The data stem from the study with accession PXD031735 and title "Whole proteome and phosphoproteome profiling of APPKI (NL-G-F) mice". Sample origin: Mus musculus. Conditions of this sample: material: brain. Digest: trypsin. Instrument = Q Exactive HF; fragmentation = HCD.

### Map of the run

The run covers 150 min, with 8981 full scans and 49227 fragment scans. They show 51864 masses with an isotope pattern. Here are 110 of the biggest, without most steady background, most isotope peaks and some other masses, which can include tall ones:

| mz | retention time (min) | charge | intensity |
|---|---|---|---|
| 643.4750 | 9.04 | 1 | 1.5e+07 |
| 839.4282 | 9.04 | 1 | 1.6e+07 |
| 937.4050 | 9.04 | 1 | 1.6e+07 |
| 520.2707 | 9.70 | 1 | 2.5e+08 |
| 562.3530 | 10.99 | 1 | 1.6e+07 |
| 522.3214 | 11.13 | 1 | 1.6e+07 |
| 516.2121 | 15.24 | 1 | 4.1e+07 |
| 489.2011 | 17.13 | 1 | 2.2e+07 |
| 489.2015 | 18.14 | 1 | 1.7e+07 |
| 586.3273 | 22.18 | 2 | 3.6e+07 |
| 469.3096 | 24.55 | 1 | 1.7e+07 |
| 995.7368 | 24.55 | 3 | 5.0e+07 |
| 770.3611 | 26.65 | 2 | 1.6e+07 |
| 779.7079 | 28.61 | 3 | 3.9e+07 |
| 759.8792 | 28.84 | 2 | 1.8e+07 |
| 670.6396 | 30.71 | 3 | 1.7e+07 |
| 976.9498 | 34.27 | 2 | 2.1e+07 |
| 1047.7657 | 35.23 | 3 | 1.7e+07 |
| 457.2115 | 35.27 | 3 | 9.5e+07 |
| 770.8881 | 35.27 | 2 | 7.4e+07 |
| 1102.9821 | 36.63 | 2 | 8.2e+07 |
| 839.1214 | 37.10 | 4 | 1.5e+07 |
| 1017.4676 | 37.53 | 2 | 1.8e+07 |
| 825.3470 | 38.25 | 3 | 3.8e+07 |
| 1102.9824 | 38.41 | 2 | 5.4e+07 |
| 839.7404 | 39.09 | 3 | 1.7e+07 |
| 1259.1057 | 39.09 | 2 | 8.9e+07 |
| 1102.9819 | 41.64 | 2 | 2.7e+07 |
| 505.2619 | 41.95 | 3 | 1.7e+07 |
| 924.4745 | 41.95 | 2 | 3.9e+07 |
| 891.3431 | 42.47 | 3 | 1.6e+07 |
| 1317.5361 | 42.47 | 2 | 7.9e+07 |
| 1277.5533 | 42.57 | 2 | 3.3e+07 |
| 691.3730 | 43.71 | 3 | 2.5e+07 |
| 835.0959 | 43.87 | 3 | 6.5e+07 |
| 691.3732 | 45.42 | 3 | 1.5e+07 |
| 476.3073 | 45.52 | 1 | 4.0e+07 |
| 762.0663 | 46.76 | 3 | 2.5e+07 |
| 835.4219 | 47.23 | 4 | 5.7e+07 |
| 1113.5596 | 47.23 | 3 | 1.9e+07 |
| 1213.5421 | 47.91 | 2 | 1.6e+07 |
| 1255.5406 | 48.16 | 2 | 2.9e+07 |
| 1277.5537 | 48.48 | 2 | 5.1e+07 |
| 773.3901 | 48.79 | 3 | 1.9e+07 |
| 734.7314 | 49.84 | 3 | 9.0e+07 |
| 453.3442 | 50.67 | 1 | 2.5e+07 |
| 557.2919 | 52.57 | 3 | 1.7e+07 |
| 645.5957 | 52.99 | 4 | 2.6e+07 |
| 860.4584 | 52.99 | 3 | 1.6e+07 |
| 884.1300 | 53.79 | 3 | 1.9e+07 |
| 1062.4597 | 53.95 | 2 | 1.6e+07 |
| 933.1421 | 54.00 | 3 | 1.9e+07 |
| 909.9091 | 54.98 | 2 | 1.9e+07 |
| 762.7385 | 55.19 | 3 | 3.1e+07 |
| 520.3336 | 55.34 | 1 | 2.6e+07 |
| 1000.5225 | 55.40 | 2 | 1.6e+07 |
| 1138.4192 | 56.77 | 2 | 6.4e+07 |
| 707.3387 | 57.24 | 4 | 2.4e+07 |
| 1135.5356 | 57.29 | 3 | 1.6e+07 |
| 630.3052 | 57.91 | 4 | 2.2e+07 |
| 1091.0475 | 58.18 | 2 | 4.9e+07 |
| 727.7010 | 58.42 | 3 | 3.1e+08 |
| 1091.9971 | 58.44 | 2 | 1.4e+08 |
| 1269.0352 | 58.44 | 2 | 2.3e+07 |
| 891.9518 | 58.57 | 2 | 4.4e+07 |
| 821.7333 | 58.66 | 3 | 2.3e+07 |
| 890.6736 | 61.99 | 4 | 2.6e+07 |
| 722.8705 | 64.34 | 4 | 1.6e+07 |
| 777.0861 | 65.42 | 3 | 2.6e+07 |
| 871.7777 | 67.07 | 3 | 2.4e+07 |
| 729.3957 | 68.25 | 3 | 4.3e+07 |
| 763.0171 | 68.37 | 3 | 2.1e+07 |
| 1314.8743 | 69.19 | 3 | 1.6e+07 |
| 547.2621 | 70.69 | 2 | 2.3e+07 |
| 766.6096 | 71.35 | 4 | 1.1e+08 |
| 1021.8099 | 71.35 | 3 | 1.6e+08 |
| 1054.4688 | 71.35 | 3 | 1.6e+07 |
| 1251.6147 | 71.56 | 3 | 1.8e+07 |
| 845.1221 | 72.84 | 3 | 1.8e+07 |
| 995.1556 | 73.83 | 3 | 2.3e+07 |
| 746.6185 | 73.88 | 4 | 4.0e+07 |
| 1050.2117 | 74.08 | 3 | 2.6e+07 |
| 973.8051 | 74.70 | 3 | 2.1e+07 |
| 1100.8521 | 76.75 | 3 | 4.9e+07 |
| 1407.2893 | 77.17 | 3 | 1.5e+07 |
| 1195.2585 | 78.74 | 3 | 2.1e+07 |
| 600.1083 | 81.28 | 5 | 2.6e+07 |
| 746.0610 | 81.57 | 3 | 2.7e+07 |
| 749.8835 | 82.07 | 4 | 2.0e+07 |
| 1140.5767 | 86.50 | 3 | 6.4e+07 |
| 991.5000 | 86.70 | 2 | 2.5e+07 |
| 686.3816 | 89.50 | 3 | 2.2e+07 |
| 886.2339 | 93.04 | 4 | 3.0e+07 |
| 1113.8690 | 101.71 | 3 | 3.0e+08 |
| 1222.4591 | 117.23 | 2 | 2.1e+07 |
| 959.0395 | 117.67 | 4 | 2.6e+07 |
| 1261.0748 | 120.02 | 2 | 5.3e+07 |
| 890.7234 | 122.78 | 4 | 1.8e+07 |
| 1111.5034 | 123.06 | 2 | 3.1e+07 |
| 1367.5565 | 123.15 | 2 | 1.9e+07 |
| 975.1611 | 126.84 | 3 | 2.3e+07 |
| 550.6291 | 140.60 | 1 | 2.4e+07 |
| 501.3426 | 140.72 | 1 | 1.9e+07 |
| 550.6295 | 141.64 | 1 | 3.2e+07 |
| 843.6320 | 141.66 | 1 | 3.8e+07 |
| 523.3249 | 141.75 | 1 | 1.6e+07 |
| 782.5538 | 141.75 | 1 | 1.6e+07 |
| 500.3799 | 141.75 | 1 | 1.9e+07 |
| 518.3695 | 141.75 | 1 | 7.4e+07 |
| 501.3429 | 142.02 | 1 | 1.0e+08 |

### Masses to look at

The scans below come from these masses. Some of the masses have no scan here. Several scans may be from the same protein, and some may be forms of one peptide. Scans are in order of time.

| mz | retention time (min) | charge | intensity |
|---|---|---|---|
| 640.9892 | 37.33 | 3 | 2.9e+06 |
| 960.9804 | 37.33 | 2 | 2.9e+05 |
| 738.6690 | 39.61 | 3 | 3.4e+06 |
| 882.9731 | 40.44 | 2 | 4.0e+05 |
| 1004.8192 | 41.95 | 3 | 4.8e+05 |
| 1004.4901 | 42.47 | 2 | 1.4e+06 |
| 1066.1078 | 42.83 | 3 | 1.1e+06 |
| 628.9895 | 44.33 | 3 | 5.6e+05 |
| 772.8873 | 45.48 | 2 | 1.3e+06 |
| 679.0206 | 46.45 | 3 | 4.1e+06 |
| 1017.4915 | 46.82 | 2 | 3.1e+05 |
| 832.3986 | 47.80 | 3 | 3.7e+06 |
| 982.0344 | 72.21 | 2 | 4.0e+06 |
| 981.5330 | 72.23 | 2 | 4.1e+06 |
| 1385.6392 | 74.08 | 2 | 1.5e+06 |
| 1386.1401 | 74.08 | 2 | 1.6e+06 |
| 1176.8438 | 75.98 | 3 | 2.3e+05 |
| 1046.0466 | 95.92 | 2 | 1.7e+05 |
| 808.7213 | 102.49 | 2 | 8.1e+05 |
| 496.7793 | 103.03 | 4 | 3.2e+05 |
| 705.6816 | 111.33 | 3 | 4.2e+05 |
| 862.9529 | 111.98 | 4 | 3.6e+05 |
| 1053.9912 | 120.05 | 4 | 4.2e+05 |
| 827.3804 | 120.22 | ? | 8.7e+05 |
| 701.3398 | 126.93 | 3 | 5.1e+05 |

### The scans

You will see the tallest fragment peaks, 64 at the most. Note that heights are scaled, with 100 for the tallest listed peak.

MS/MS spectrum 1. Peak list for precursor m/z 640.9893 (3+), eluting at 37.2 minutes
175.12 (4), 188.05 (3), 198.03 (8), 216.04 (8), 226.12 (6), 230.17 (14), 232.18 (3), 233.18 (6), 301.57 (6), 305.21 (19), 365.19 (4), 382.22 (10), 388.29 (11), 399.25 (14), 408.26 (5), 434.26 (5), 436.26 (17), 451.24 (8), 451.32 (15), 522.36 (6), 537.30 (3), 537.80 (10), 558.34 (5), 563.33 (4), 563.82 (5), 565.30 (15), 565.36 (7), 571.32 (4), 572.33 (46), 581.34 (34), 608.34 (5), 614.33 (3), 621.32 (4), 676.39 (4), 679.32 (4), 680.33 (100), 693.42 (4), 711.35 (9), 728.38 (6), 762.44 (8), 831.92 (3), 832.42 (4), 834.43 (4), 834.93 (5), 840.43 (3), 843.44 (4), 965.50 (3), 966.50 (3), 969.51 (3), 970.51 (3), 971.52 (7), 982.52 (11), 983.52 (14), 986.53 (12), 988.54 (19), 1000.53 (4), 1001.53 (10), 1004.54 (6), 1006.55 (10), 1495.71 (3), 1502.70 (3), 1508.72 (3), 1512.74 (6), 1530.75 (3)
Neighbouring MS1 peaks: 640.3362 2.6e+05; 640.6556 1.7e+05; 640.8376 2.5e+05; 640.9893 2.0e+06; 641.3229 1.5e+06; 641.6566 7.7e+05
Peak labels: 305.21 (tag ion), 382.22 (internal PQR), 408.26 (a1+), 436.26 (b1+), 451.32 (y1+), 537.30 (a2+), 565.30 (b2+), 565.36 (y2+), 572.33 (y7-H3PO4++), 621.32 (y7++), 676.39 (y3-NH3+), 680.33 (b3+), 693.42 (y3+), 762.44 (y4-H3PO4+)
Candidate peptides:
1) [+304.2071]-MEDPQRS[+79.9663]QNK[+304.2071] (0.99)
From: Ephexin-1 (Ngef, Q8CHT1)

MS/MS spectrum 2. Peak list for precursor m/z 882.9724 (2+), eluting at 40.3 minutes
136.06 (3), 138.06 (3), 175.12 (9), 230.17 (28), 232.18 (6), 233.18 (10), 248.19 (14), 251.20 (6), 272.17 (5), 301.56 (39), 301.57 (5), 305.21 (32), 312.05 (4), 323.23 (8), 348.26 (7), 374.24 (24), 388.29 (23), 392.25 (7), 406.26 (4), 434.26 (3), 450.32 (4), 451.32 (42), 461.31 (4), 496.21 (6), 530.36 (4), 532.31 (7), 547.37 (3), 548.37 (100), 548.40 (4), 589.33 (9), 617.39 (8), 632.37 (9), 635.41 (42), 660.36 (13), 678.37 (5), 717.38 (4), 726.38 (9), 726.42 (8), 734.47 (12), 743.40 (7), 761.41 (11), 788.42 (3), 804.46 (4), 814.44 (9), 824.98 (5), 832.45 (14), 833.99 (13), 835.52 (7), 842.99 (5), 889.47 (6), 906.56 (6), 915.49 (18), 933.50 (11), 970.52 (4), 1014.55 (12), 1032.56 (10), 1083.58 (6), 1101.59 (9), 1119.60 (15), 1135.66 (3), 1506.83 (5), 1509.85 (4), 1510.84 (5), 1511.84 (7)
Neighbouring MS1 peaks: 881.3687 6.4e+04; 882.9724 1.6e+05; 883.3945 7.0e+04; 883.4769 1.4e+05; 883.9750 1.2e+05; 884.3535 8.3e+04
Peak labels: 305.21 (tag ion), 392.25 (b1+), 451.32 (y1+), 530.36 (y2-H2O+), 532.31 (b3-H3PO4+), 548.37 (y2+), 589.33 (b4-H3PO4+), 617.39 (y3-H2O+), 635.41 (y3+), 660.36 (b5-H3PO4+), 734.47 (y4+), 761.41 (b6-H3PO4+), 832.45 (b7-H3PO4+), 833.99 (p-H3PO4++), 835.52 (y5+), 906.56 (y6+), 933.50 (b8-H3PO4+), 1032.56 (b9-H3PO4+), 1119.60 (b10-H3PO4+), 1135.66 (y9+)
Candidate peptides:
1) [+304.2071]-SGT[+79.9663]GATATVSPK[+304.2071] (0.80)
2) [+304.2071]-S[+79.9663]GTGATATVSPK[+304.2071] (0.15)
Too few site-determining ions to place the modification firmly.
From: Actin-histidine N-methyltransferase (Setd3, Q91WC0)

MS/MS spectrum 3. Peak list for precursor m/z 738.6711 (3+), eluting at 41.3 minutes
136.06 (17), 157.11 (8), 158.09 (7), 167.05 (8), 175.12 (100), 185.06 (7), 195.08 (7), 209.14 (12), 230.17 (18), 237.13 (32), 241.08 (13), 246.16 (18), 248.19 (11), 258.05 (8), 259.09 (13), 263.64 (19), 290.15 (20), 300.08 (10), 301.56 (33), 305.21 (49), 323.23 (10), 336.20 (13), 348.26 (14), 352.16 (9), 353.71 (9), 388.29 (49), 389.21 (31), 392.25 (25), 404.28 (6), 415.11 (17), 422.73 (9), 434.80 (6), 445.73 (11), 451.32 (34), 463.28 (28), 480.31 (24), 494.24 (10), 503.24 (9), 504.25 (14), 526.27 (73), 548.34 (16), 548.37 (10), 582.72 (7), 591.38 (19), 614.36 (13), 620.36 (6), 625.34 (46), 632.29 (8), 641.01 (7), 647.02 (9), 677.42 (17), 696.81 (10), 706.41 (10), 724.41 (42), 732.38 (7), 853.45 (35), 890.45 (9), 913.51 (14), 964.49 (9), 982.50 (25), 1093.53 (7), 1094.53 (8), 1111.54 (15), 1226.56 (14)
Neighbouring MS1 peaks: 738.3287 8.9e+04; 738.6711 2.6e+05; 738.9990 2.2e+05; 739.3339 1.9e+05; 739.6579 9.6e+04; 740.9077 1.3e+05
Peak labels: 157.11 (y1-H2O+), 158.09 (y1-NH3+), 175.12 (y1+), 246.16 (y2+), 305.21 (tag ion), 348.26 (a1+), 463.28 (b2+), 494.24 (y8-H2O++), 503.24 (y8++)
Candidate peptides:
1) [+304.2071]-ASY[+79.9663]ASTDQPSWM[+15.9949]ELAR as its M+1 isotope (0.20)
2) [+304.2071]-ASYAS[+79.9663]TDQPSWM[+15.9949]ELAR as its M+1 isotope (0.15)
3) [+304.2071]-ASYAST[+79.9663]DQPSWM[+15.9949]ELAR as its M+1 isotope (0.05)
4) something else (0.60)
Too few site-determining ions to place the modification firmly.
From: Capping protein inhibiting regulator of actin like (Cracdl, E9Q3M9), if the peptide is right

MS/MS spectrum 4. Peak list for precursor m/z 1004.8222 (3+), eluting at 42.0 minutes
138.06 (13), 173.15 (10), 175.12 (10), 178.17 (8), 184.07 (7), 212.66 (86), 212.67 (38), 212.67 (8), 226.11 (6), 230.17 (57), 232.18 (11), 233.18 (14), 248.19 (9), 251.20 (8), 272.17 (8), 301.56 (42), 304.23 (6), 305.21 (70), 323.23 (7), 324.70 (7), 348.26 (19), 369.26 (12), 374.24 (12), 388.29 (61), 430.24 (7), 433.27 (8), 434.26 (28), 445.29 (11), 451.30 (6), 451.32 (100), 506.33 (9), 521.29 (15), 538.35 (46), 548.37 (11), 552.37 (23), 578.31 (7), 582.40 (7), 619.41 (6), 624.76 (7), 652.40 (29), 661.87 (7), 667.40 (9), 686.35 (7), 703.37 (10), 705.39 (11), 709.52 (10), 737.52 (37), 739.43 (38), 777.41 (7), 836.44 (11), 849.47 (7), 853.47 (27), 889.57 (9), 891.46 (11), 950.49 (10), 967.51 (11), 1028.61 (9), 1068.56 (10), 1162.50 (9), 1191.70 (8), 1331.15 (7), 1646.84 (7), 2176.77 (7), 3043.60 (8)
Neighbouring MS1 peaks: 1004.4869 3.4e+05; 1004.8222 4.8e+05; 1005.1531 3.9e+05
Peak labels: 305.21 (tag ion), 369.26 (b1++), 451.32 (y1+), 538.35 (y2+), 652.40 (y3+), 709.52 (a1+), 737.52 (b1+), 739.43 (y4+), 836.44 (y5-NH3+), 853.47 (y5+), 950.49 (y6-NH3+), 967.51 (y6+), 1028.61 (b4+), 1068.56 (y7+)
Candidate peptides:
1) [+304.2071]-K[+304.2071]M[+15.9949]SGGS[+79.9663]TMSSGGGNTNNSNSK[+304.2071] as its M+1 isotope (0.25)
2) [+304.2071]-K[+304.2071]M[+15.9949]SGGST[+79.9663]MSSGGGNTNNSNSK[+304.2071] as its M+1 isotope (0.20)
3) [+304.2071]-K[+304.2071]M[+15.9949]SGGSTMS[+79.9663]SGGGNTNNSNSK[+304.2071] as its M+1 isotope (0.20)
4) [+304.2071]-K[+304.2071]M[+15.9949]SGGSTMSS[+79.9663]GGGNTNNSNSK[+304.2071] as its M+1 isotope (0.15)
5) something else (0.20)
Too few site-determining ions to place the modification firmly.
From: LIM domain-binding protein 1 (Ldb1, P70662), if the peptide is right

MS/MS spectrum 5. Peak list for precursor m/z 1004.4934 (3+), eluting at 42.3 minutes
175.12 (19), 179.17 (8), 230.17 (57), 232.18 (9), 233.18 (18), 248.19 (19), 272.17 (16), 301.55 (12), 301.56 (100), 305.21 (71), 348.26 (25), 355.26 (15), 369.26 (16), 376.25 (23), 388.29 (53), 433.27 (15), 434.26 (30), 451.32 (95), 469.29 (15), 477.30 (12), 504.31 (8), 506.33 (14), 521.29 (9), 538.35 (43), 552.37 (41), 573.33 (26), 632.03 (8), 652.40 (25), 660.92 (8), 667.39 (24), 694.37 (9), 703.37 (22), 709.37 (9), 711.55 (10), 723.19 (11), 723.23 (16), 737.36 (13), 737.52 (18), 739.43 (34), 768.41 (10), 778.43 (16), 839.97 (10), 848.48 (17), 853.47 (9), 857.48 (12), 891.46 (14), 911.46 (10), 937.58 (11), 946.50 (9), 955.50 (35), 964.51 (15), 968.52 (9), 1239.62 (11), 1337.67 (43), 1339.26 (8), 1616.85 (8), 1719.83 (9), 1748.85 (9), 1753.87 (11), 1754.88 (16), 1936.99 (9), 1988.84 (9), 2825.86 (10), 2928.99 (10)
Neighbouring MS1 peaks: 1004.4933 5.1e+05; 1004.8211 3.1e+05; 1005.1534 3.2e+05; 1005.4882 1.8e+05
Peak labels: 305.21 (tag ion), 369.26 (b1++), 451.32 (y1+), 469.29 (b3-H3PO4++), 538.35 (y2+), 652.40 (y3+), 737.52 (b1+), 739.43 (y4+), 853.47 (y5+), 937.58 (b3-H3PO4+), 1239.62 (y9+), 1337.67 (b7+)
Candidate peptides:
1) [+304.2071]-K[+304.2071]MS[+79.9663]GGSTM[+15.9949]SSGGGNTNNSNSK[+304.2071] (0.75)
2) something else (0.25)
From: LIM domain-binding protein 1 (Ldb1, P70662), if the peptide is right

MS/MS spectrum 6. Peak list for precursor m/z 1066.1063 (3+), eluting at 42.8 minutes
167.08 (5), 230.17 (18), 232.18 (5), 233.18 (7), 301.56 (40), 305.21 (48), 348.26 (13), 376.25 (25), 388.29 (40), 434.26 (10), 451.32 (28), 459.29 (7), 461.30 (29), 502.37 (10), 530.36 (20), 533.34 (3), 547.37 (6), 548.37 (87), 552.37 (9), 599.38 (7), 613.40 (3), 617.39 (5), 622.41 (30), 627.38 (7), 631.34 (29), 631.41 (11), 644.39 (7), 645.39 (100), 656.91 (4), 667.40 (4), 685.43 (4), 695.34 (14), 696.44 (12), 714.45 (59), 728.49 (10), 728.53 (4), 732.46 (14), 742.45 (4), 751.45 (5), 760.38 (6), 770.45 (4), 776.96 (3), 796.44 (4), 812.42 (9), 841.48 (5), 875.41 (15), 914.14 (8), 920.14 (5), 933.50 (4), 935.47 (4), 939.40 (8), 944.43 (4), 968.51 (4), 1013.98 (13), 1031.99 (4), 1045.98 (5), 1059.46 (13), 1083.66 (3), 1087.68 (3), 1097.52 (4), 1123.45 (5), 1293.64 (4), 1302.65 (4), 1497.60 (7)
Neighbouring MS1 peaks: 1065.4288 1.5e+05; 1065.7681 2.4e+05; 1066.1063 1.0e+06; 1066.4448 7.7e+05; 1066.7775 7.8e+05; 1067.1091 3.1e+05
Peak labels: 305.21 (tag ion), 348.26 (a1+), 376.25 (b1+), 451.32 (y1+), 459.29 (b2-CH4SO+), 530.36 (y2-H2O+), 548.37 (y2+), 617.39 (y3-H3PO4+), 622.41 (y6-H3PO4++), 631.34 (b4-CH4SO+), 695.34 (b4+), 714.45 (y4-H3PO4+), 760.38 (b5-CH4SO+), 812.42 (y4+), 875.41 (b6-CH4SO+), 939.40 (b6+), 1123.45 (b8-H3PO4+)
Candidate peptides:
1) [+304.2071]-AM[+15.9949]GDEDS[+79.9663]DES[+79.9663]GGGS[+79.9663]PK[+304.2071]PS[+79.9663]PK[+304.2071] (0.85)
2) something else (0.15)
From: Disks large-associated protein 4 (Dlgap4, B1AZP2)

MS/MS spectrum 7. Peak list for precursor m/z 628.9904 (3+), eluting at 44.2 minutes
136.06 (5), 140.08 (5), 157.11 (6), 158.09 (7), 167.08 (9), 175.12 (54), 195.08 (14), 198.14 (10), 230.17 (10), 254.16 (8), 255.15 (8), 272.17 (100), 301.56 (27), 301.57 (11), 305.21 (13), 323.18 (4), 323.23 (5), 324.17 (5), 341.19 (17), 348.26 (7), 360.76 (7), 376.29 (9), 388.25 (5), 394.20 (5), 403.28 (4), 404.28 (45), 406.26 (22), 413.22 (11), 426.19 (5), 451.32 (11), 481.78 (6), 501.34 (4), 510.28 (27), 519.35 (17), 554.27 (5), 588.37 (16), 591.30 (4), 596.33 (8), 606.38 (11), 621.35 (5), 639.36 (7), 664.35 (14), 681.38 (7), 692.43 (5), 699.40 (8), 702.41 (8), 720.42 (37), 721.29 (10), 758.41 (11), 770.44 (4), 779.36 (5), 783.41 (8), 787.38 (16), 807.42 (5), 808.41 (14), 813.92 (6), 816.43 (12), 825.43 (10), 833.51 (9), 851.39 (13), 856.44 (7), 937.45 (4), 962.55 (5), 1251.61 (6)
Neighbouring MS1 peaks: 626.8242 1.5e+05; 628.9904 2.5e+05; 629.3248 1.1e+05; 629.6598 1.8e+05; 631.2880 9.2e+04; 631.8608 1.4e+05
Peak labels: 157.11 (y1-H2O+), 158.09 (y1-NH3+), 175.12 (y1+), 254.16 (y2-H2O+), 255.15 (y2-NH3+), 272.17 (y2+), 305.21 (tag ion), 341.19 (y3-H3PO4+), 406.26 (b1+), 413.22 (y8-H3PO4++), 501.34 (b2-H2O+), 519.35 (b2+), 588.37 (b3-H2O+), 591.30 (y11-H3PO4++), 596.33 (p-H3PO4+++), 606.38 (b3+), 681.38 (y6-H3PO4+), 692.43 (a4+), 702.41 (b4-H2O+), 720.42 (b4+), 758.41 (b12-H3PO4++), 779.36 (y6+), 825.43 (y8-H3PO4+), 833.51 (b5+), 962.55 (b6+)
Candidate peptides:
1) [+304.2071]-TISNLEGSPSRS[+79.9663]PR (0.95)
From: ERC protein 2 (Erc2, Q6PH08)

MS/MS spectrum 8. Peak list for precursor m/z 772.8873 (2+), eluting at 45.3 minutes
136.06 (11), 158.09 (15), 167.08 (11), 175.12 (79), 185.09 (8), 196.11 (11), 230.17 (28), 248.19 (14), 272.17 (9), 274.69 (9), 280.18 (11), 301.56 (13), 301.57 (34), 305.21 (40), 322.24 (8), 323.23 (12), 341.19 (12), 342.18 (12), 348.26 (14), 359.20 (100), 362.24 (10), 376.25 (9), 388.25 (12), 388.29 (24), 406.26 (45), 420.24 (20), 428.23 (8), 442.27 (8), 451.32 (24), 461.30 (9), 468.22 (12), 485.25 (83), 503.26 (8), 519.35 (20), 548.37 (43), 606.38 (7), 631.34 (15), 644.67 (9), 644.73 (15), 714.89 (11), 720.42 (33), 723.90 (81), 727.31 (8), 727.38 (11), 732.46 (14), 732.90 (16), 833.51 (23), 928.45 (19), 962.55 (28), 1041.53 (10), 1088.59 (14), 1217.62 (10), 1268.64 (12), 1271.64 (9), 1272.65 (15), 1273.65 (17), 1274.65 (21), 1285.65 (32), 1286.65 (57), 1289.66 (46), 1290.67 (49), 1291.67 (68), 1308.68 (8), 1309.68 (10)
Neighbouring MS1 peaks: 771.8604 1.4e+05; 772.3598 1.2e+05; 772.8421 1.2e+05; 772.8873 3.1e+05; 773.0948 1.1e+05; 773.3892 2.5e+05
Relative to scan 7, this peptide measures about 340.19 Da lighter. The peaks in common include that scan's b1+, b2+, b3+, b4+, b5+, b6+ and y1+.
Peak labels: 158.09 (y1-NH3+), 167.08 (internal PS-H2O), 175.12 (y1+), 185.09 (internal PS), 305.21 (tag ion), 341.19 (y3-H2O+), 342.18 (y3-NH3+), 359.20 (y3+), 406.26 (b1+), 428.23 (y4-H3PO4+), 485.25 (y5-H3PO4+), 519.35 (b2+), 606.38 (b3+), 720.42 (b4+), 723.90 (p-H3PO4++), 727.38 (y7-H3PO4+), 833.51 (b5+), 928.45 (y9-H3PO4+), 962.55 (b6+), 1041.53 (y10-H3PO4+), 1088.59 (b8-H3PO4+)
Candidate peptides:
1) [+304.2071]-TISNLEGS[+79.9663]PSR (0.99)
From: ERC protein 2 (Erc2, Q6PH08)

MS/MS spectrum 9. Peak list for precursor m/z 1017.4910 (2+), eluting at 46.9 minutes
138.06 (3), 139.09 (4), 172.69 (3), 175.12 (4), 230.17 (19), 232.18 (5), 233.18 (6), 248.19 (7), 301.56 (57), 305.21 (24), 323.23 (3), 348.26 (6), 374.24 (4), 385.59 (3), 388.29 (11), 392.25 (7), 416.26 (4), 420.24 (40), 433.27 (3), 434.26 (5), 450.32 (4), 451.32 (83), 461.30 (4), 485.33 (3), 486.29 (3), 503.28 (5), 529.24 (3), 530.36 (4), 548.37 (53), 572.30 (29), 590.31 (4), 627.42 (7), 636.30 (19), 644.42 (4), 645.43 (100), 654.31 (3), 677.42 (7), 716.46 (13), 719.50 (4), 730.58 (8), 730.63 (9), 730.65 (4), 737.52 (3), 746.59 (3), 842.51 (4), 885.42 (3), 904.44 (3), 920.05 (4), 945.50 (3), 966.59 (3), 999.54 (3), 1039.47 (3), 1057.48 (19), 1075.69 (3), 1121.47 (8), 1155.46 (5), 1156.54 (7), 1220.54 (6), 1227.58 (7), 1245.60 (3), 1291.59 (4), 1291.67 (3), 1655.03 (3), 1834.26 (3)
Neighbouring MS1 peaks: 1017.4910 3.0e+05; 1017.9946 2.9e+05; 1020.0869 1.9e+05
Peak labels: 305.21 (tag ion), 392.25 (a1+), 420.24 (b1+), 451.32 (y1+), 503.28 (b2-CH4SO+), 530.36 (y2-H2O+), 548.37 (y2+), 590.31 (b3-CH4SO+), 627.42 (y3-H2O+), 636.30 (b3-H2O+), 645.43 (y3+), 654.31 (b3+), 716.46 (y4+), 1121.47 (b8-H3PO4+), 1155.46 (b8-CH4SO+), 1220.54 (b9-H3PO4+), 1291.59 (b10-H3PO4+)
Candidate peptides:
1) [+304.2071]-DM[+15.9949]SPS[+79.9663]EGDVAPPK[+304.2071] (0.65)
2) [+304.2071]-DM[+15.9949]S[+79.9663]PSEGDVAPPK[+304.2071] (0.35)
Too few site-determining ions to place the modification firmly.
From: Capping protein inhibiting regulator of actin like (Cracdl, E9Q3M9)

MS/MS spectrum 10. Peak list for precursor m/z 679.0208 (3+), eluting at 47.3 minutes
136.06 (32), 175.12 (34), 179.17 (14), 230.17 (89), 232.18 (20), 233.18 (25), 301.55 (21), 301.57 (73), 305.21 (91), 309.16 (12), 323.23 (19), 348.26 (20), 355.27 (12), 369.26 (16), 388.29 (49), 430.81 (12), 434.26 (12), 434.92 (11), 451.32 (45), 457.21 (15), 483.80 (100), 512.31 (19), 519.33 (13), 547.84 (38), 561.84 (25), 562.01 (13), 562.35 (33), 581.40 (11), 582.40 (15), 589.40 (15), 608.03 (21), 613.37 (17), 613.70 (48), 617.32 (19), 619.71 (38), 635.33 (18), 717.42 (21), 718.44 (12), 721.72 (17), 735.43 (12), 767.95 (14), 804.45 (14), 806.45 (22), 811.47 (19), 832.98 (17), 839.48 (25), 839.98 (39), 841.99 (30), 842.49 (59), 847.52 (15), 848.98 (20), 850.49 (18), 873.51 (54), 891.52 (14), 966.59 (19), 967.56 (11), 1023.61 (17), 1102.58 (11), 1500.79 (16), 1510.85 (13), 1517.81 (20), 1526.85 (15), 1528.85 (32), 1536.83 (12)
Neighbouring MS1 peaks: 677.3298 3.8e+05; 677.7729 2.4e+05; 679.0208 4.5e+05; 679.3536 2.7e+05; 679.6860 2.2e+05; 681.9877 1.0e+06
Peak labels: none
Candidate peptides: unassigned

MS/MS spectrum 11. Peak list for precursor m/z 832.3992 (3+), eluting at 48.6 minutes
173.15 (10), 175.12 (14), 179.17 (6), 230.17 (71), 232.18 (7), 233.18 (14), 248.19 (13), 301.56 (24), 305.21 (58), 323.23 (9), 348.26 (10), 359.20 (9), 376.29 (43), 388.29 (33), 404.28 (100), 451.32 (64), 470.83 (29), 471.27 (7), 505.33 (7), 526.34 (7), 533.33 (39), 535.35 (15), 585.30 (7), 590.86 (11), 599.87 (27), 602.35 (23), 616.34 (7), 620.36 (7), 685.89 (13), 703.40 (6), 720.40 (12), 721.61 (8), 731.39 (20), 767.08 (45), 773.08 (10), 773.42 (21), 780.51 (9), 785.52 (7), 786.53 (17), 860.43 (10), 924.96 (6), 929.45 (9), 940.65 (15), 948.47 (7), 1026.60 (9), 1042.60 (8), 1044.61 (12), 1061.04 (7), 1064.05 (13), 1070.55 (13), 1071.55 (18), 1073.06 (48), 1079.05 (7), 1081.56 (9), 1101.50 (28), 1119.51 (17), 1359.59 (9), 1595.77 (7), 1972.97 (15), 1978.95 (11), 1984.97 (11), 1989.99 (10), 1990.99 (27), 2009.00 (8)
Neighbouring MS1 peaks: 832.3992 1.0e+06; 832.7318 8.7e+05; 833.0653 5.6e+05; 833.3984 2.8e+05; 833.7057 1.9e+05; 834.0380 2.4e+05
Peak labels: 305.21 (tag ion), 376.29 (a1+), 404.28 (b1+), 451.32 (y1+), 470.83 (y3++), 505.33 (a2+), 526.34 (y4-H2O++), 533.33 (b2+), 535.35 (y4++), 590.86 (y5-H2O++), 599.87 (y5++), 602.35 (b3-H3PO4+), 685.89 (y7++), 720.40 (y8-H3PO4++), 731.39 (b4-H3PO4+), 860.43 (b5-H3PO4+), 940.65 (y3+)
Candidate peptides:
1) [+304.2071]-VES[+79.9663]EES[+79.9663]GDEEGK[+304.2071]K[+304.2071] (0.99)
From: Protein phosphatase 1 regulatory subunit 7 (Ppp1r7, Q3UM45)

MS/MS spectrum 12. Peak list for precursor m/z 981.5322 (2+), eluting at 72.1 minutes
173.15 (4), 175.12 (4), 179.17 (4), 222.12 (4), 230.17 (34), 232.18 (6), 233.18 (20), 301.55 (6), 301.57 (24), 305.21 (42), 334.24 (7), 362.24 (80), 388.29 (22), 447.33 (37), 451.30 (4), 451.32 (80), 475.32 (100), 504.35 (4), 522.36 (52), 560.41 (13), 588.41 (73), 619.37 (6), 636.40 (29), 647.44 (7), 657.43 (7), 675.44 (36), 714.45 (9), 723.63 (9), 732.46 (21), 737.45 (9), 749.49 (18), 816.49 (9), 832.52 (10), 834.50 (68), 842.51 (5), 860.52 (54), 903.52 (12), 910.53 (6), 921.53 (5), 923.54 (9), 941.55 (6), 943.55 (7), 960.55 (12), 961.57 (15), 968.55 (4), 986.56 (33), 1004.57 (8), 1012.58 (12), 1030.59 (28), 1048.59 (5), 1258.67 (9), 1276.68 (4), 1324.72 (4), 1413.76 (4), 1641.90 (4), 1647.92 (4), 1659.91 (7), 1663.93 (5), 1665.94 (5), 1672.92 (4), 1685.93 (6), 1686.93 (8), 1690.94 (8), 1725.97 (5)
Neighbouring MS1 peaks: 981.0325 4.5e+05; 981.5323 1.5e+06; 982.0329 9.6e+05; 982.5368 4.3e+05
Peak labels: 305.21 (tag ion), 334.24 (a1+), 362.24 (b1+), 447.33 (a2+), 451.32 (y1+), 475.32 (b2+), 504.35 (y2-H2O+), 522.36 (y2+), 560.41 (a3+), 588.41 (b3+), 619.37 (y3-NH3+), 636.40 (y3+), 647.44 (a4+), 657.43 (b4-H2O+), 675.44 (b4+), 714.45 (b5-H2O+), 732.46 (b5+), 737.45 (y4+), 816.49 (y5-H2O+), 832.52 (a6+), 834.50 (y5+), 842.51 (b6-H2O+), 860.52 (b6+), 903.52 (y6-H3PO4+), 943.55 (b7-H2O+), 961.57 (b7+), 1004.57 (y7-H3PO4+), 1030.59 (b8-H3PO4+), 1276.68 (y10-H3PO4+), 1413.76 (b12-H3PO4+)
Candidate peptides:
1) [+304.2071]-GLLSGQTS[+79.9663]PTNAK[+304.2071] (0.98)
From: BLOC-1-related complex subunit 5 (Borcs5, Q9D920)

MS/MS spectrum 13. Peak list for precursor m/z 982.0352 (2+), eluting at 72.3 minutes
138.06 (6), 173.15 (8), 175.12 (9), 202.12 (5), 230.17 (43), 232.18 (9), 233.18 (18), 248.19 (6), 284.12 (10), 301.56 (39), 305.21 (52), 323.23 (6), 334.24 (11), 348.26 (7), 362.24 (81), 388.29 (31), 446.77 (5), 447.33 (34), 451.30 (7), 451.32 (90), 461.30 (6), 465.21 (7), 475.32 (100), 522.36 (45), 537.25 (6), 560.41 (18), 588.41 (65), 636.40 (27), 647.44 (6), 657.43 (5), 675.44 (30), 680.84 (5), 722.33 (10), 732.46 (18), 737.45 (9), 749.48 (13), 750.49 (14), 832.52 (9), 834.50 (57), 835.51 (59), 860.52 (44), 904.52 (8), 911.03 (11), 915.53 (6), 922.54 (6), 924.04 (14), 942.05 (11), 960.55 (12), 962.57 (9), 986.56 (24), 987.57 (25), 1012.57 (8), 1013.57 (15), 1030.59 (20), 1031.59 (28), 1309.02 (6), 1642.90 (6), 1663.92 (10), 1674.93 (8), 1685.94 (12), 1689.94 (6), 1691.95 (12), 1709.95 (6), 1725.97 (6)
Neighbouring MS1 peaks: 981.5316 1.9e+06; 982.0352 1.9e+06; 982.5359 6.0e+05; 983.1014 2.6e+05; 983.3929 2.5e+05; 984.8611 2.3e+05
Peak labels: 305.21 (tag ion), 334.24 (a1+), 362.24 (b1+), 447.33 (a2+), 451.32 (y1+), 475.32 (b2+), 522.36 (y2+), 560.41 (a3+), 588.41 (b3+), 636.40 (y3+), 647.44 (a4+), 657.43 (b4-H2O+), 675.44 (b4+), 732.46 (b5+), 737.45 (y4+), 832.52 (a6+), 834.50 (y5+), 835.51 (y5+ isotope), 860.52 (b6+), 1030.59 (b8-H3PO4+), 1031.59 (b8-H3PO4+ isotope)
Candidate peptides:
1) [+304.2071]-GLLSGQTS[+79.9663]PTNAK[+304.2071] as its M+1 isotope (0.90)
2) [+304.2071]-GLLSGQT[+79.9663]SPTNAK[+304.2071] as its M+1 isotope (0.05)
Too few site-determining ions to place the modification firmly.
From: BLOC-1-related complex subunit 5 (Borcs5, Q9D920)

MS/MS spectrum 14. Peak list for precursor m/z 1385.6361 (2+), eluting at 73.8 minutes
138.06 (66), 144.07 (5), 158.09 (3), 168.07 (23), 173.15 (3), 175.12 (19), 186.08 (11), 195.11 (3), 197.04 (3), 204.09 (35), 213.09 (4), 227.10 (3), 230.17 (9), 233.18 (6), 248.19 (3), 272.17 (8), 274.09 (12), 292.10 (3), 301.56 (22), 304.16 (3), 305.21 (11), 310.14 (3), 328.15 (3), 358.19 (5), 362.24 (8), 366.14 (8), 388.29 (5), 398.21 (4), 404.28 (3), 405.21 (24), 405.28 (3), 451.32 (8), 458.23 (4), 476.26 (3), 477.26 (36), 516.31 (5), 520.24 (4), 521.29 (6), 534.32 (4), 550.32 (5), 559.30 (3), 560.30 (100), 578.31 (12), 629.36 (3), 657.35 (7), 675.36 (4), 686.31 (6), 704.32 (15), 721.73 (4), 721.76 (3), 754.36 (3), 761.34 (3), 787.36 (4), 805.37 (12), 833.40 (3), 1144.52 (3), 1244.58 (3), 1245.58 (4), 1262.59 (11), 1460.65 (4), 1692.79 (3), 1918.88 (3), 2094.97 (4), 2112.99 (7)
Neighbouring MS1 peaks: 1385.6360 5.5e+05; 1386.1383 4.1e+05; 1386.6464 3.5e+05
Peak labels: 158.09 (y1-NH3+), 175.12 (y1+), 195.11 (internal PP), 227.10 (internal PE), 304.16 (y2+), 305.21 (tag ion), 310.14 (internal PET-H2O), 328.15 (internal PET), 362.24 (b1+), 405.21 (y3+), 458.23 (internal TNLE), 477.26 (b2+), 520.24 (y4+), 560.30 (b3-H3PO4+), 657.35 (b4-H3PO4+), 686.31 (y6-H2O+), 704.32 (y6+), 787.36 (y7-H2O+), 805.37 (y7+), 1144.52 (y10-NH3+), 1244.58 (y11-H2O+), 1245.58 (y11-H2O+ isotope), 1262.59 (y11+), 1460.65 (y13-H2O+), 1692.79 (y15+), 1918.88 (y17+), 2094.97 (y19-H2O+), 2112.99 (y19+)
Candidate peptides:
1) [+304.2071]-GDT[+79.9663]PPPETITDTNLETPSDTER (0.70)
2) [+304.2071]-GDTPPPET[+79.9663]ITDTNLETPSDTER (0.15)
3) [+304.2071]-GDTPPPETIT[+79.9663]DTNLETPSDTER (0.10)
Too few site-determining ions to place the modification firmly.
From: Capping protein inhibiting regulator of actin like (Cracdl, E9Q3M9)

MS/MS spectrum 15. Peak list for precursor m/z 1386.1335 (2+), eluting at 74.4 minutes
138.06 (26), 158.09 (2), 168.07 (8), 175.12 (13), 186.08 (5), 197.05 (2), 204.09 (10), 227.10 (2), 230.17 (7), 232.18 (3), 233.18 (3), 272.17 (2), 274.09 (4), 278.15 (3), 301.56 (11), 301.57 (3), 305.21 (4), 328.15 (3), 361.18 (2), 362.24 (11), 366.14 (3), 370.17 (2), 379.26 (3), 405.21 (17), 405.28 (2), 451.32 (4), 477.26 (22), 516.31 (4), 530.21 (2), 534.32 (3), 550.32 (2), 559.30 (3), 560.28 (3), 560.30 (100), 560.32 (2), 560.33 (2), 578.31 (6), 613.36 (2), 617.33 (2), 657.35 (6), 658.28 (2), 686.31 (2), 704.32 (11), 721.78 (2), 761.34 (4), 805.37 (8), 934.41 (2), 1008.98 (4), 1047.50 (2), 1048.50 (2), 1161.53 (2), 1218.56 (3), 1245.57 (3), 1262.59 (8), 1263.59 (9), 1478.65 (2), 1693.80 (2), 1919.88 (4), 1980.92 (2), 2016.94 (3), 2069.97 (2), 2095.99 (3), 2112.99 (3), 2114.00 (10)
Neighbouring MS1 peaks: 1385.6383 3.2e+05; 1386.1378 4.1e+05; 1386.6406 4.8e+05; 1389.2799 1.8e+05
Peak labels: 158.09 (y1-NH3+), 175.12 (y1+), 227.10 (internal PE), 305.21 (tag ion), 328.15 (internal PET), 362.24 (b1+), 405.21 (y3+), 477.26 (b2+), 530.21 (internal PSDTE), 560.30 (b3-H3PO4+), 657.35 (b4-H3PO4+), 658.28 (b3+), 686.31 (y6-H2O+), 704.32 (y6+), 805.37 (y7+), 934.41 (y8+), 1047.50 (y9+), 1048.50 (y9+ isotope), 1161.53 (y10+), 1262.59 (y11+), 1263.59 (y11+ isotope), 1478.65 (y13+), 2095.99 (y19-NH3+), 2112.99 (y19+), 2114.00 (y19+ isotope)
Candidate peptides:
1) [+304.2071]-GDT[+79.9663]PPPETITDTNLETPSDTER as its M+1 isotope (0.70)
2) [+304.2071]-GDT[+79.9663]PPPETITDTN[+0.9840]LETPSDTER (0.25)
The extra dalton could be deamidation or an isotope peak.
From: Capping protein inhibiting regulator of actin like (Cracdl, E9Q3M9)

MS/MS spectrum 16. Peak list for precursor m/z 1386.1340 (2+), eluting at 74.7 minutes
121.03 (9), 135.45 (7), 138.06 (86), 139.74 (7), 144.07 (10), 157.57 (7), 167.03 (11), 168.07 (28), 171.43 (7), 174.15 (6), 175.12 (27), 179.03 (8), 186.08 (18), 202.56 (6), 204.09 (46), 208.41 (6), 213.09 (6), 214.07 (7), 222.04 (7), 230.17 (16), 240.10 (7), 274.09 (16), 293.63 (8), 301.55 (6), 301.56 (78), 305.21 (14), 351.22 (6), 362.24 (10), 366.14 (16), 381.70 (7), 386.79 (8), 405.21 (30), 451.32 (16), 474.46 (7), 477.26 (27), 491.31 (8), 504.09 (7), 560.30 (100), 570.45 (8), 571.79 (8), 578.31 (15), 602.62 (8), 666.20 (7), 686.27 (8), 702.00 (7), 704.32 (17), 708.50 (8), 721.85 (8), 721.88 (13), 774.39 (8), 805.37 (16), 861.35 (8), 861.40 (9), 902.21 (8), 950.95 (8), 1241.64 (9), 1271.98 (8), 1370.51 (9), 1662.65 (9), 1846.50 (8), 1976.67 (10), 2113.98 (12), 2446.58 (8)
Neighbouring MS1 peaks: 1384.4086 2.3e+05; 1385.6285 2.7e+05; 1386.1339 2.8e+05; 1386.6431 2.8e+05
Peak labels: 175.12 (y1+), 305.21 (tag ion), 362.24 (b1+), 405.21 (y3+), 477.26 (b2+), 560.30 (b3-H3PO4+), 704.32 (y6+), 805.37 (y7+), 950.95 (y17-H2O++)
Candidate peptides:
1) [+304.2071]-GDT[+79.9663]PPPETITDTNLETPSDTER as its M+1 isotope (0.30)
2) [+304.2071]-GDTPPPET[+79.9663]ITDTNLETPSDTER as its M+1 isotope (0.30)
3) [+304.2071]-GDTPPPETIT[+79.9663]DTNLETPSDTER as its M+1 isotope (0.15)
4) [+304.2071]-GDTPPPETITDT[+79.9663]NLETPSDTER as its M+1 isotope (0.10)
5) something else (0.15)
Too few site-determining ions to place the modification firmly.
From: Capping protein inhibiting regulator of actin like (Cracdl, E9Q3M9)

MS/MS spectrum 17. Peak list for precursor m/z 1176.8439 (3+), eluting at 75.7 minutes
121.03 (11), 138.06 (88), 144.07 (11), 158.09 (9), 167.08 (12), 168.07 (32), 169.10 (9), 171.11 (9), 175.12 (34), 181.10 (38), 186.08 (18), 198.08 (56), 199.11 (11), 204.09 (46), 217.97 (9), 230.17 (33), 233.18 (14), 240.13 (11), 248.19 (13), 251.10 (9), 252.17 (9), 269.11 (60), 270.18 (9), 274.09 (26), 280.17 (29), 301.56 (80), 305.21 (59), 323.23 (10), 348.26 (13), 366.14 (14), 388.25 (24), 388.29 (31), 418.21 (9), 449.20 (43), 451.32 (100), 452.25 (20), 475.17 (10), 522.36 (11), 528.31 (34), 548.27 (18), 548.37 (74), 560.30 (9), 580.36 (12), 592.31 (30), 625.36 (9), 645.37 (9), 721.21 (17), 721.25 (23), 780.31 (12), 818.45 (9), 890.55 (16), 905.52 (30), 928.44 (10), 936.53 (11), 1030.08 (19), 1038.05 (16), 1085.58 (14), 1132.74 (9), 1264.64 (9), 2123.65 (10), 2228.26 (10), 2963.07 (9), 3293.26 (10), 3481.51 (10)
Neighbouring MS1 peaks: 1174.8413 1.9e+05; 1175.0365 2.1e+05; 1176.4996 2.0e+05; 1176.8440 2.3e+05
Peak labels: none
Candidate peptides: unknown

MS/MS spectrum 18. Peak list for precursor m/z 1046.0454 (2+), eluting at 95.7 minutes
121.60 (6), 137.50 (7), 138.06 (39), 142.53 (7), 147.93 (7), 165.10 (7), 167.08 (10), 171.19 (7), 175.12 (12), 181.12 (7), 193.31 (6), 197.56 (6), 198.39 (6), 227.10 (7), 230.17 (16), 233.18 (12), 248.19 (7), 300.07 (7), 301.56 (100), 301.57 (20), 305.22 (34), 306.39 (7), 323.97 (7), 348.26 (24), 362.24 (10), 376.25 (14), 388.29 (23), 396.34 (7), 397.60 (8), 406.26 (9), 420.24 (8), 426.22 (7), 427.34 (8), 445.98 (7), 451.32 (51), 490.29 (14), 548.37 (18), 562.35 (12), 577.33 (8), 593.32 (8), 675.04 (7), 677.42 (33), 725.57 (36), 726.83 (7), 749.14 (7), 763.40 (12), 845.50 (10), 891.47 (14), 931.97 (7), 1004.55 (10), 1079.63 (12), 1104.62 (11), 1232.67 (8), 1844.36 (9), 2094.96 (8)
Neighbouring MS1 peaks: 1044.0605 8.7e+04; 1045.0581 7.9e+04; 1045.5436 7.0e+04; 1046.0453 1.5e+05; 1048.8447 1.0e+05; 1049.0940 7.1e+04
Peak labels: 305.22 (tag ion), 348.26 (a1+), 376.25 (b1+), 451.32 (y1+), 490.29 (b2+), 562.35 (y2-H2O+), 577.33 (b3+), 677.42 (y3+), 763.40 (b4+), 891.47 (b5+), 1004.55 (b6+), 1232.67 (b8+)
Candidate peptides:
1) [+304.2071]-ANSWQLVET[+79.9663]PEK[+304.2071] as its M+1 isotope (0.99)
From: Disks large-associated protein 4 (Dlgap4, B1AZP2)

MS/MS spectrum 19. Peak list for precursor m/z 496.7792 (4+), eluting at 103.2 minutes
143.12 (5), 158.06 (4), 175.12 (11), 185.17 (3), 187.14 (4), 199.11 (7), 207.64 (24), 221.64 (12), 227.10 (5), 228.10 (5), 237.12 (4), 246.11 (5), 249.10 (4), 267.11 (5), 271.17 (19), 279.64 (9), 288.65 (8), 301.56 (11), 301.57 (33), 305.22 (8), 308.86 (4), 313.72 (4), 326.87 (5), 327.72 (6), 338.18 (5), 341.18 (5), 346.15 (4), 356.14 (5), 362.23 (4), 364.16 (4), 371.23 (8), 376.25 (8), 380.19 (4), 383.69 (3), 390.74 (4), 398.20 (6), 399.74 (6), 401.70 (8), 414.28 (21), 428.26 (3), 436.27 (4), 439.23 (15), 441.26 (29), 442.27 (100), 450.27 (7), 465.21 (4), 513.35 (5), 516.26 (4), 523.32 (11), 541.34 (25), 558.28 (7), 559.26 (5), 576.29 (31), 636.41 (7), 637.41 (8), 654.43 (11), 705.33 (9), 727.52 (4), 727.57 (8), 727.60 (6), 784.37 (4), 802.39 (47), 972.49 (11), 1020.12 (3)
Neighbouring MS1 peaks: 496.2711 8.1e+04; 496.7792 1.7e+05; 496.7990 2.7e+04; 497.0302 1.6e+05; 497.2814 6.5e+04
Peak labels: 175.12 (y1+), 199.11 (internal PE-CO), 221.64 (b1++), 227.10 (internal PE), 228.10 (internal SGT-H2O), 246.11 (internal SGT), 249.10 (internal EH-H2O), 267.11 (internal EH), 271.17 (b2++), 279.64 (y4-H2O++), 288.65 (y4++), 305.22 (tag ion), 327.72 (b3++), 338.18 (y2+), 346.15 (internal PEH-H2O), 362.23 (b4-H2O++), 364.16 (internal PEH), 371.23 (b4++), 390.74 (b5-H2O++), 399.74 (b5++), 401.70 (y6++), 414.28 (a1+), 439.23 (y3+), 441.26 (b6-H2O++), 442.27 (b1+), 450.27 (b6++), 465.21 (internal PEHT), 513.35 (a2+), 541.34 (b2+), 558.28 (y4-H2O+), 559.26 (y4-NH3+), 576.29 (y4+), 654.43 (b3+), 705.33 (y5+), 784.37 (y6-H2O+), 802.39 (y6+), 972.49 (y8+)
Candidate peptides:
1) [+304.2071]-HVLSGTLGIPEHTYR (0.99)
From: Thy-1 membrane glycoprotein (Thy1, P01831)

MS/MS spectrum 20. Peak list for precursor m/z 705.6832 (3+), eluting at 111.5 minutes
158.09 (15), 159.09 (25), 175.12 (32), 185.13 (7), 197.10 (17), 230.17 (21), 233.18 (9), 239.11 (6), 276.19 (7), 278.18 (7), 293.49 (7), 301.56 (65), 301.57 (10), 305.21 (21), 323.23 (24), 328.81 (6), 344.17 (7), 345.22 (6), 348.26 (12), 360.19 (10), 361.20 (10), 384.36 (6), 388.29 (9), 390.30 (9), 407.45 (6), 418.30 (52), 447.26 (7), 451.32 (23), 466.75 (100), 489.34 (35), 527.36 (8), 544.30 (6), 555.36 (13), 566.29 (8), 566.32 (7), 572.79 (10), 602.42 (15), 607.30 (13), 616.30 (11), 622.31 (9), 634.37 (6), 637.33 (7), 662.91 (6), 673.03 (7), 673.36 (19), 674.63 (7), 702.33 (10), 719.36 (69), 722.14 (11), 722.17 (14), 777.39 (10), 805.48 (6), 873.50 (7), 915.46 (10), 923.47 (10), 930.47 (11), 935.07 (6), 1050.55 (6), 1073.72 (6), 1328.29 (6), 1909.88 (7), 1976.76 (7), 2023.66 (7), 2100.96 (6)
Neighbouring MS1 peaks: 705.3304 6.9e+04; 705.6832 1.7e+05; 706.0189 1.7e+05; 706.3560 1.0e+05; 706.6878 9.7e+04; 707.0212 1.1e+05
Peak labels: 158.09 (y1-NH3+), 159.09 (immonium W), 175.12 (y1+), 185.13 (internal AL), 305.21 (tag ion), 344.17 (y2-NH3+), 360.19 (y6++), 361.20 (y2+), 390.30 (a1+), 418.30 (b1+), 466.75 (y8++), 489.34 (b2+), 572.79 (y10++), 602.42 (b3+), 607.30 (y11-H3PO4++), 622.31 (y5+), 673.03 (p-H3PO4+++), 702.33 (y6-NH3+), 719.36 (y6+), 873.50 (b6-H3PO4+), 915.46 (y8-NH3+)
Candidate peptides:
1) [+304.2071]-LALSDS[+79.9663]PDGRPGGFWR (0.85)
2) [+304.2071]-LALS[+79.9663]DSPDGRPGGFWR (0.15)
Too few site-determining ions to place the modification firmly.
From: Voltage-gated potassium channel KCNC1 (Kcnc1, P15388)

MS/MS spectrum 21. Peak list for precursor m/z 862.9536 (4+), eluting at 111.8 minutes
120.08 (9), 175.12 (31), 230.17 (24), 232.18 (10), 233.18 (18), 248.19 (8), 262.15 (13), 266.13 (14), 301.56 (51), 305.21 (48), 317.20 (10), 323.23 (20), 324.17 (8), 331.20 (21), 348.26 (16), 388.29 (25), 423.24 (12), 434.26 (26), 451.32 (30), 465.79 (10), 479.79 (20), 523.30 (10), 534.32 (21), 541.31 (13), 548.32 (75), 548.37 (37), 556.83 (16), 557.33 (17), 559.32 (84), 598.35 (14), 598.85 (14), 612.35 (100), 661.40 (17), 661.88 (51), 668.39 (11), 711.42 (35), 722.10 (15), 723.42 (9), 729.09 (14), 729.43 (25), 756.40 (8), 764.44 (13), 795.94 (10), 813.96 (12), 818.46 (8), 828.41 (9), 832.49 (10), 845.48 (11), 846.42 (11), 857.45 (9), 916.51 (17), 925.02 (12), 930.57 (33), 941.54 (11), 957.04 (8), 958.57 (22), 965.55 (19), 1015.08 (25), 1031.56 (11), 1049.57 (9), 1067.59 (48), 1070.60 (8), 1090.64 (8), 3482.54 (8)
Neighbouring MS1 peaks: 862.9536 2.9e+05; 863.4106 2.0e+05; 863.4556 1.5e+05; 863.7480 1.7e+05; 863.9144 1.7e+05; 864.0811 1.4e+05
Peak labels: none
Candidate peptides: no reliable match

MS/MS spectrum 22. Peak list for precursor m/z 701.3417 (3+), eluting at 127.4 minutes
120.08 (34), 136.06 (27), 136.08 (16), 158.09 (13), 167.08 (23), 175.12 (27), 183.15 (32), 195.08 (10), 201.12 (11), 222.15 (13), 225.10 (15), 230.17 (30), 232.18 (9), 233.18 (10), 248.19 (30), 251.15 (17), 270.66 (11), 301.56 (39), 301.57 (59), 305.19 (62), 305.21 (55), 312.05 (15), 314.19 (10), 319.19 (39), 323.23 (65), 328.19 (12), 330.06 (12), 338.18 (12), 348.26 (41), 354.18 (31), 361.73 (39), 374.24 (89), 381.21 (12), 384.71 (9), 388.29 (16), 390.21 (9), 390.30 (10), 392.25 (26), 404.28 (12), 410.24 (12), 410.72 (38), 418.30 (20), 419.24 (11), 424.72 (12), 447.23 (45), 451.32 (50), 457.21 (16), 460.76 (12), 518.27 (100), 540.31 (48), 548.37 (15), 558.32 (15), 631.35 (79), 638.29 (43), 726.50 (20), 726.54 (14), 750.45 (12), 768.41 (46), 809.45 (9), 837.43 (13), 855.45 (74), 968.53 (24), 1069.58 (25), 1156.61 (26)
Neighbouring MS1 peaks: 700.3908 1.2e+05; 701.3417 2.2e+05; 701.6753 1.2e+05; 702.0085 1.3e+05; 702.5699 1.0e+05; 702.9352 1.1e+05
Peak labels: 158.09 (y1-NH3+), 175.12 (y1+), 305.21 (tag ion), 338.18 (internal LSH), 384.71 (y8++), 390.21 (y4+), 447.23 (y5+), 518.27 (y6+), 631.35 (y7+), 638.29 (b3-H3PO4+), 768.41 (y8+), 837.43 (y9-H2O+), 855.45 (y9+), 968.53 (y10+), 1069.58 (y11+), 1156.61 (y12+)
Candidate peptides:
1) [+304.2071]-S[+79.9663]PS[+79.9663]PISTLSHLAGSAGR (0.75)
2) [+304.2071]-SPS[+79.9663]PIS[+79.9663]TLSHLAGSAGR (0.10)
3) [+304.2071]-S[+79.9663]PSPIS[+79.9663]TLSHLAGSAGR (0.10)
Too few site-determining ions to place the modification firmly.
From: Metabotropic glutamate receptor 5 (Grm5, Q3UVX5)

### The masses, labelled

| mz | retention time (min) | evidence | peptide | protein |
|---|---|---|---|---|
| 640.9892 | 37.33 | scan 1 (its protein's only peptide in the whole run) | [+304.2071]-MEDPQRS[+79.9663]QNK[+304.2071] | Ngef (rests on one peptide) |
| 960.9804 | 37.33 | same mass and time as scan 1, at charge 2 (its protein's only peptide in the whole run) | [+304.2071]-MEDPQRS[+79.9663]QNK[+304.2071] | Ngef (rests on one peptide) |
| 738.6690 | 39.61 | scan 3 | [+304.2071]-ASY[+79.9663]ASTDQPSWM[+15.9949]ELAR as its M+1 isotope (only a guess) | Cracdl, if the peptide is right |
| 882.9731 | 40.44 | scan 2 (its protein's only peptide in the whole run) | [+304.2071]-SGT[+79.9663]GATATVSPK[+304.2071] (site uncertain) | Setd3 (rests on one peptide) |
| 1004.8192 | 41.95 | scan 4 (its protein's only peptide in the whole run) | [+304.2071]-K[+304.2071]M[+15.9949]SGGS[+79.9663]TMSSGGGNTNNSNSK[+304.2071] as its M+1 isotope (only a guess) | Ldb1, if the peptide is right (rests on one peptide) |
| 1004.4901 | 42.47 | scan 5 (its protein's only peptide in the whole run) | [+304.2071]-K[+304.2071]MS[+79.9663]GGSTM[+15.9949]SSGGGNTNNSNSK[+304.2071] (uncertain) | Ldb1, if the peptide is right (rests on one peptide) |
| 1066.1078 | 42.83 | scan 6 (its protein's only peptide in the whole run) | [+304.2071]-AM[+15.9949]GDEDS[+79.9663]DES[+79.9663]GGGS[+79.9663]PK[+304.2071]PS[+79.9663]PK[+304.2071] | Dlgap4 (rests on one peptide) |
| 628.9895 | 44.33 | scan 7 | [+304.2071]-TISNLEGSPSRS[+79.9663]PR | Erc2 |
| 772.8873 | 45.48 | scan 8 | [+304.2071]-TISNLEGS[+79.9663]PSR | Erc2 |
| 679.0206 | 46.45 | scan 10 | no label | - |
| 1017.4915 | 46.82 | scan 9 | [+304.2071]-DM[+15.9949]SPS[+79.9663]EGDVAPPK[+304.2071] (site uncertain) | Cracdl |
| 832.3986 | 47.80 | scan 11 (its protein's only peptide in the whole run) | [+304.2071]-VES[+79.9663]EES[+79.9663]GDEEGK[+304.2071]K[+304.2071] | Ppp1r7 (rests on one peptide) |
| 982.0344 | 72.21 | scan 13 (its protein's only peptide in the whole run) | [+304.2071]-GLLSGQTS[+79.9663]PTNAK[+304.2071] as its M+1 isotope (site uncertain) | Borcs5 (rests on one peptide) |
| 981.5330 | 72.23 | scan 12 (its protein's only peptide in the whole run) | [+304.2071]-GLLSGQTS[+79.9663]PTNAK[+304.2071] | Borcs5 (rests on one peptide) |
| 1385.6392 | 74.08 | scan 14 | [+304.2071]-GDT[+79.9663]PPPETITDTNLETPSDTER (site uncertain) | Cracdl |
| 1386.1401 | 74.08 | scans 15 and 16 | [+304.2071]-GDT[+79.9663]PPPETITDTNLETPSDTER as its M+1 isotope (uncertain) | Cracdl |
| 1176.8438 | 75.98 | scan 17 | no label | - |
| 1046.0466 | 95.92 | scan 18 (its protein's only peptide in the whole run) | [+304.2071]-ANSWQLVET[+79.9663]PEK[+304.2071] as its M+1 isotope | Dlgap4 (rests on one peptide) |
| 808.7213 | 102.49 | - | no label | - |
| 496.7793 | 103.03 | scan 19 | [+304.2071]-HVLSGTLGIPEHTYR | Thy1 |
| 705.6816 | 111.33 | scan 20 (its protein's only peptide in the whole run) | [+304.2071]-LALSDS[+79.9663]PDGRPGGFWR (site uncertain) | Kcnc1 (rests on one peptide) |
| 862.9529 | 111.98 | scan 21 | no label | - |
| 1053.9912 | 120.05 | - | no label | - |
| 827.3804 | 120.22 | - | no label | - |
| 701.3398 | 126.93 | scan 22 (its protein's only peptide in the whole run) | [+304.2071]-S[+79.9663]PS[+79.9663]PISTLSHLAGSAGR (site uncertain) | Grm5 (rests on one peptide) |

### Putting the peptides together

- Scans 6 and 18: 2 peptides of Disks large-associated protein 4 (Dlgap4, B1AZP2). These scans cover residues 371-390 and 907-918 of its 992 residues.
- Scans 7 and 8: 2 peptides of ERC protein 2 (Erc2, Q6PH08). These scans cover residues 7-20 of its 957 residues.
- Scans 9, 14, 15 and 16: 2 peptides of Capping protein inhibiting regulator of actin like (Cracdl, E9Q3M9). These scans cover residues 568-580 and 658-679 of its 1175 residues. Scan 3 may belong here too.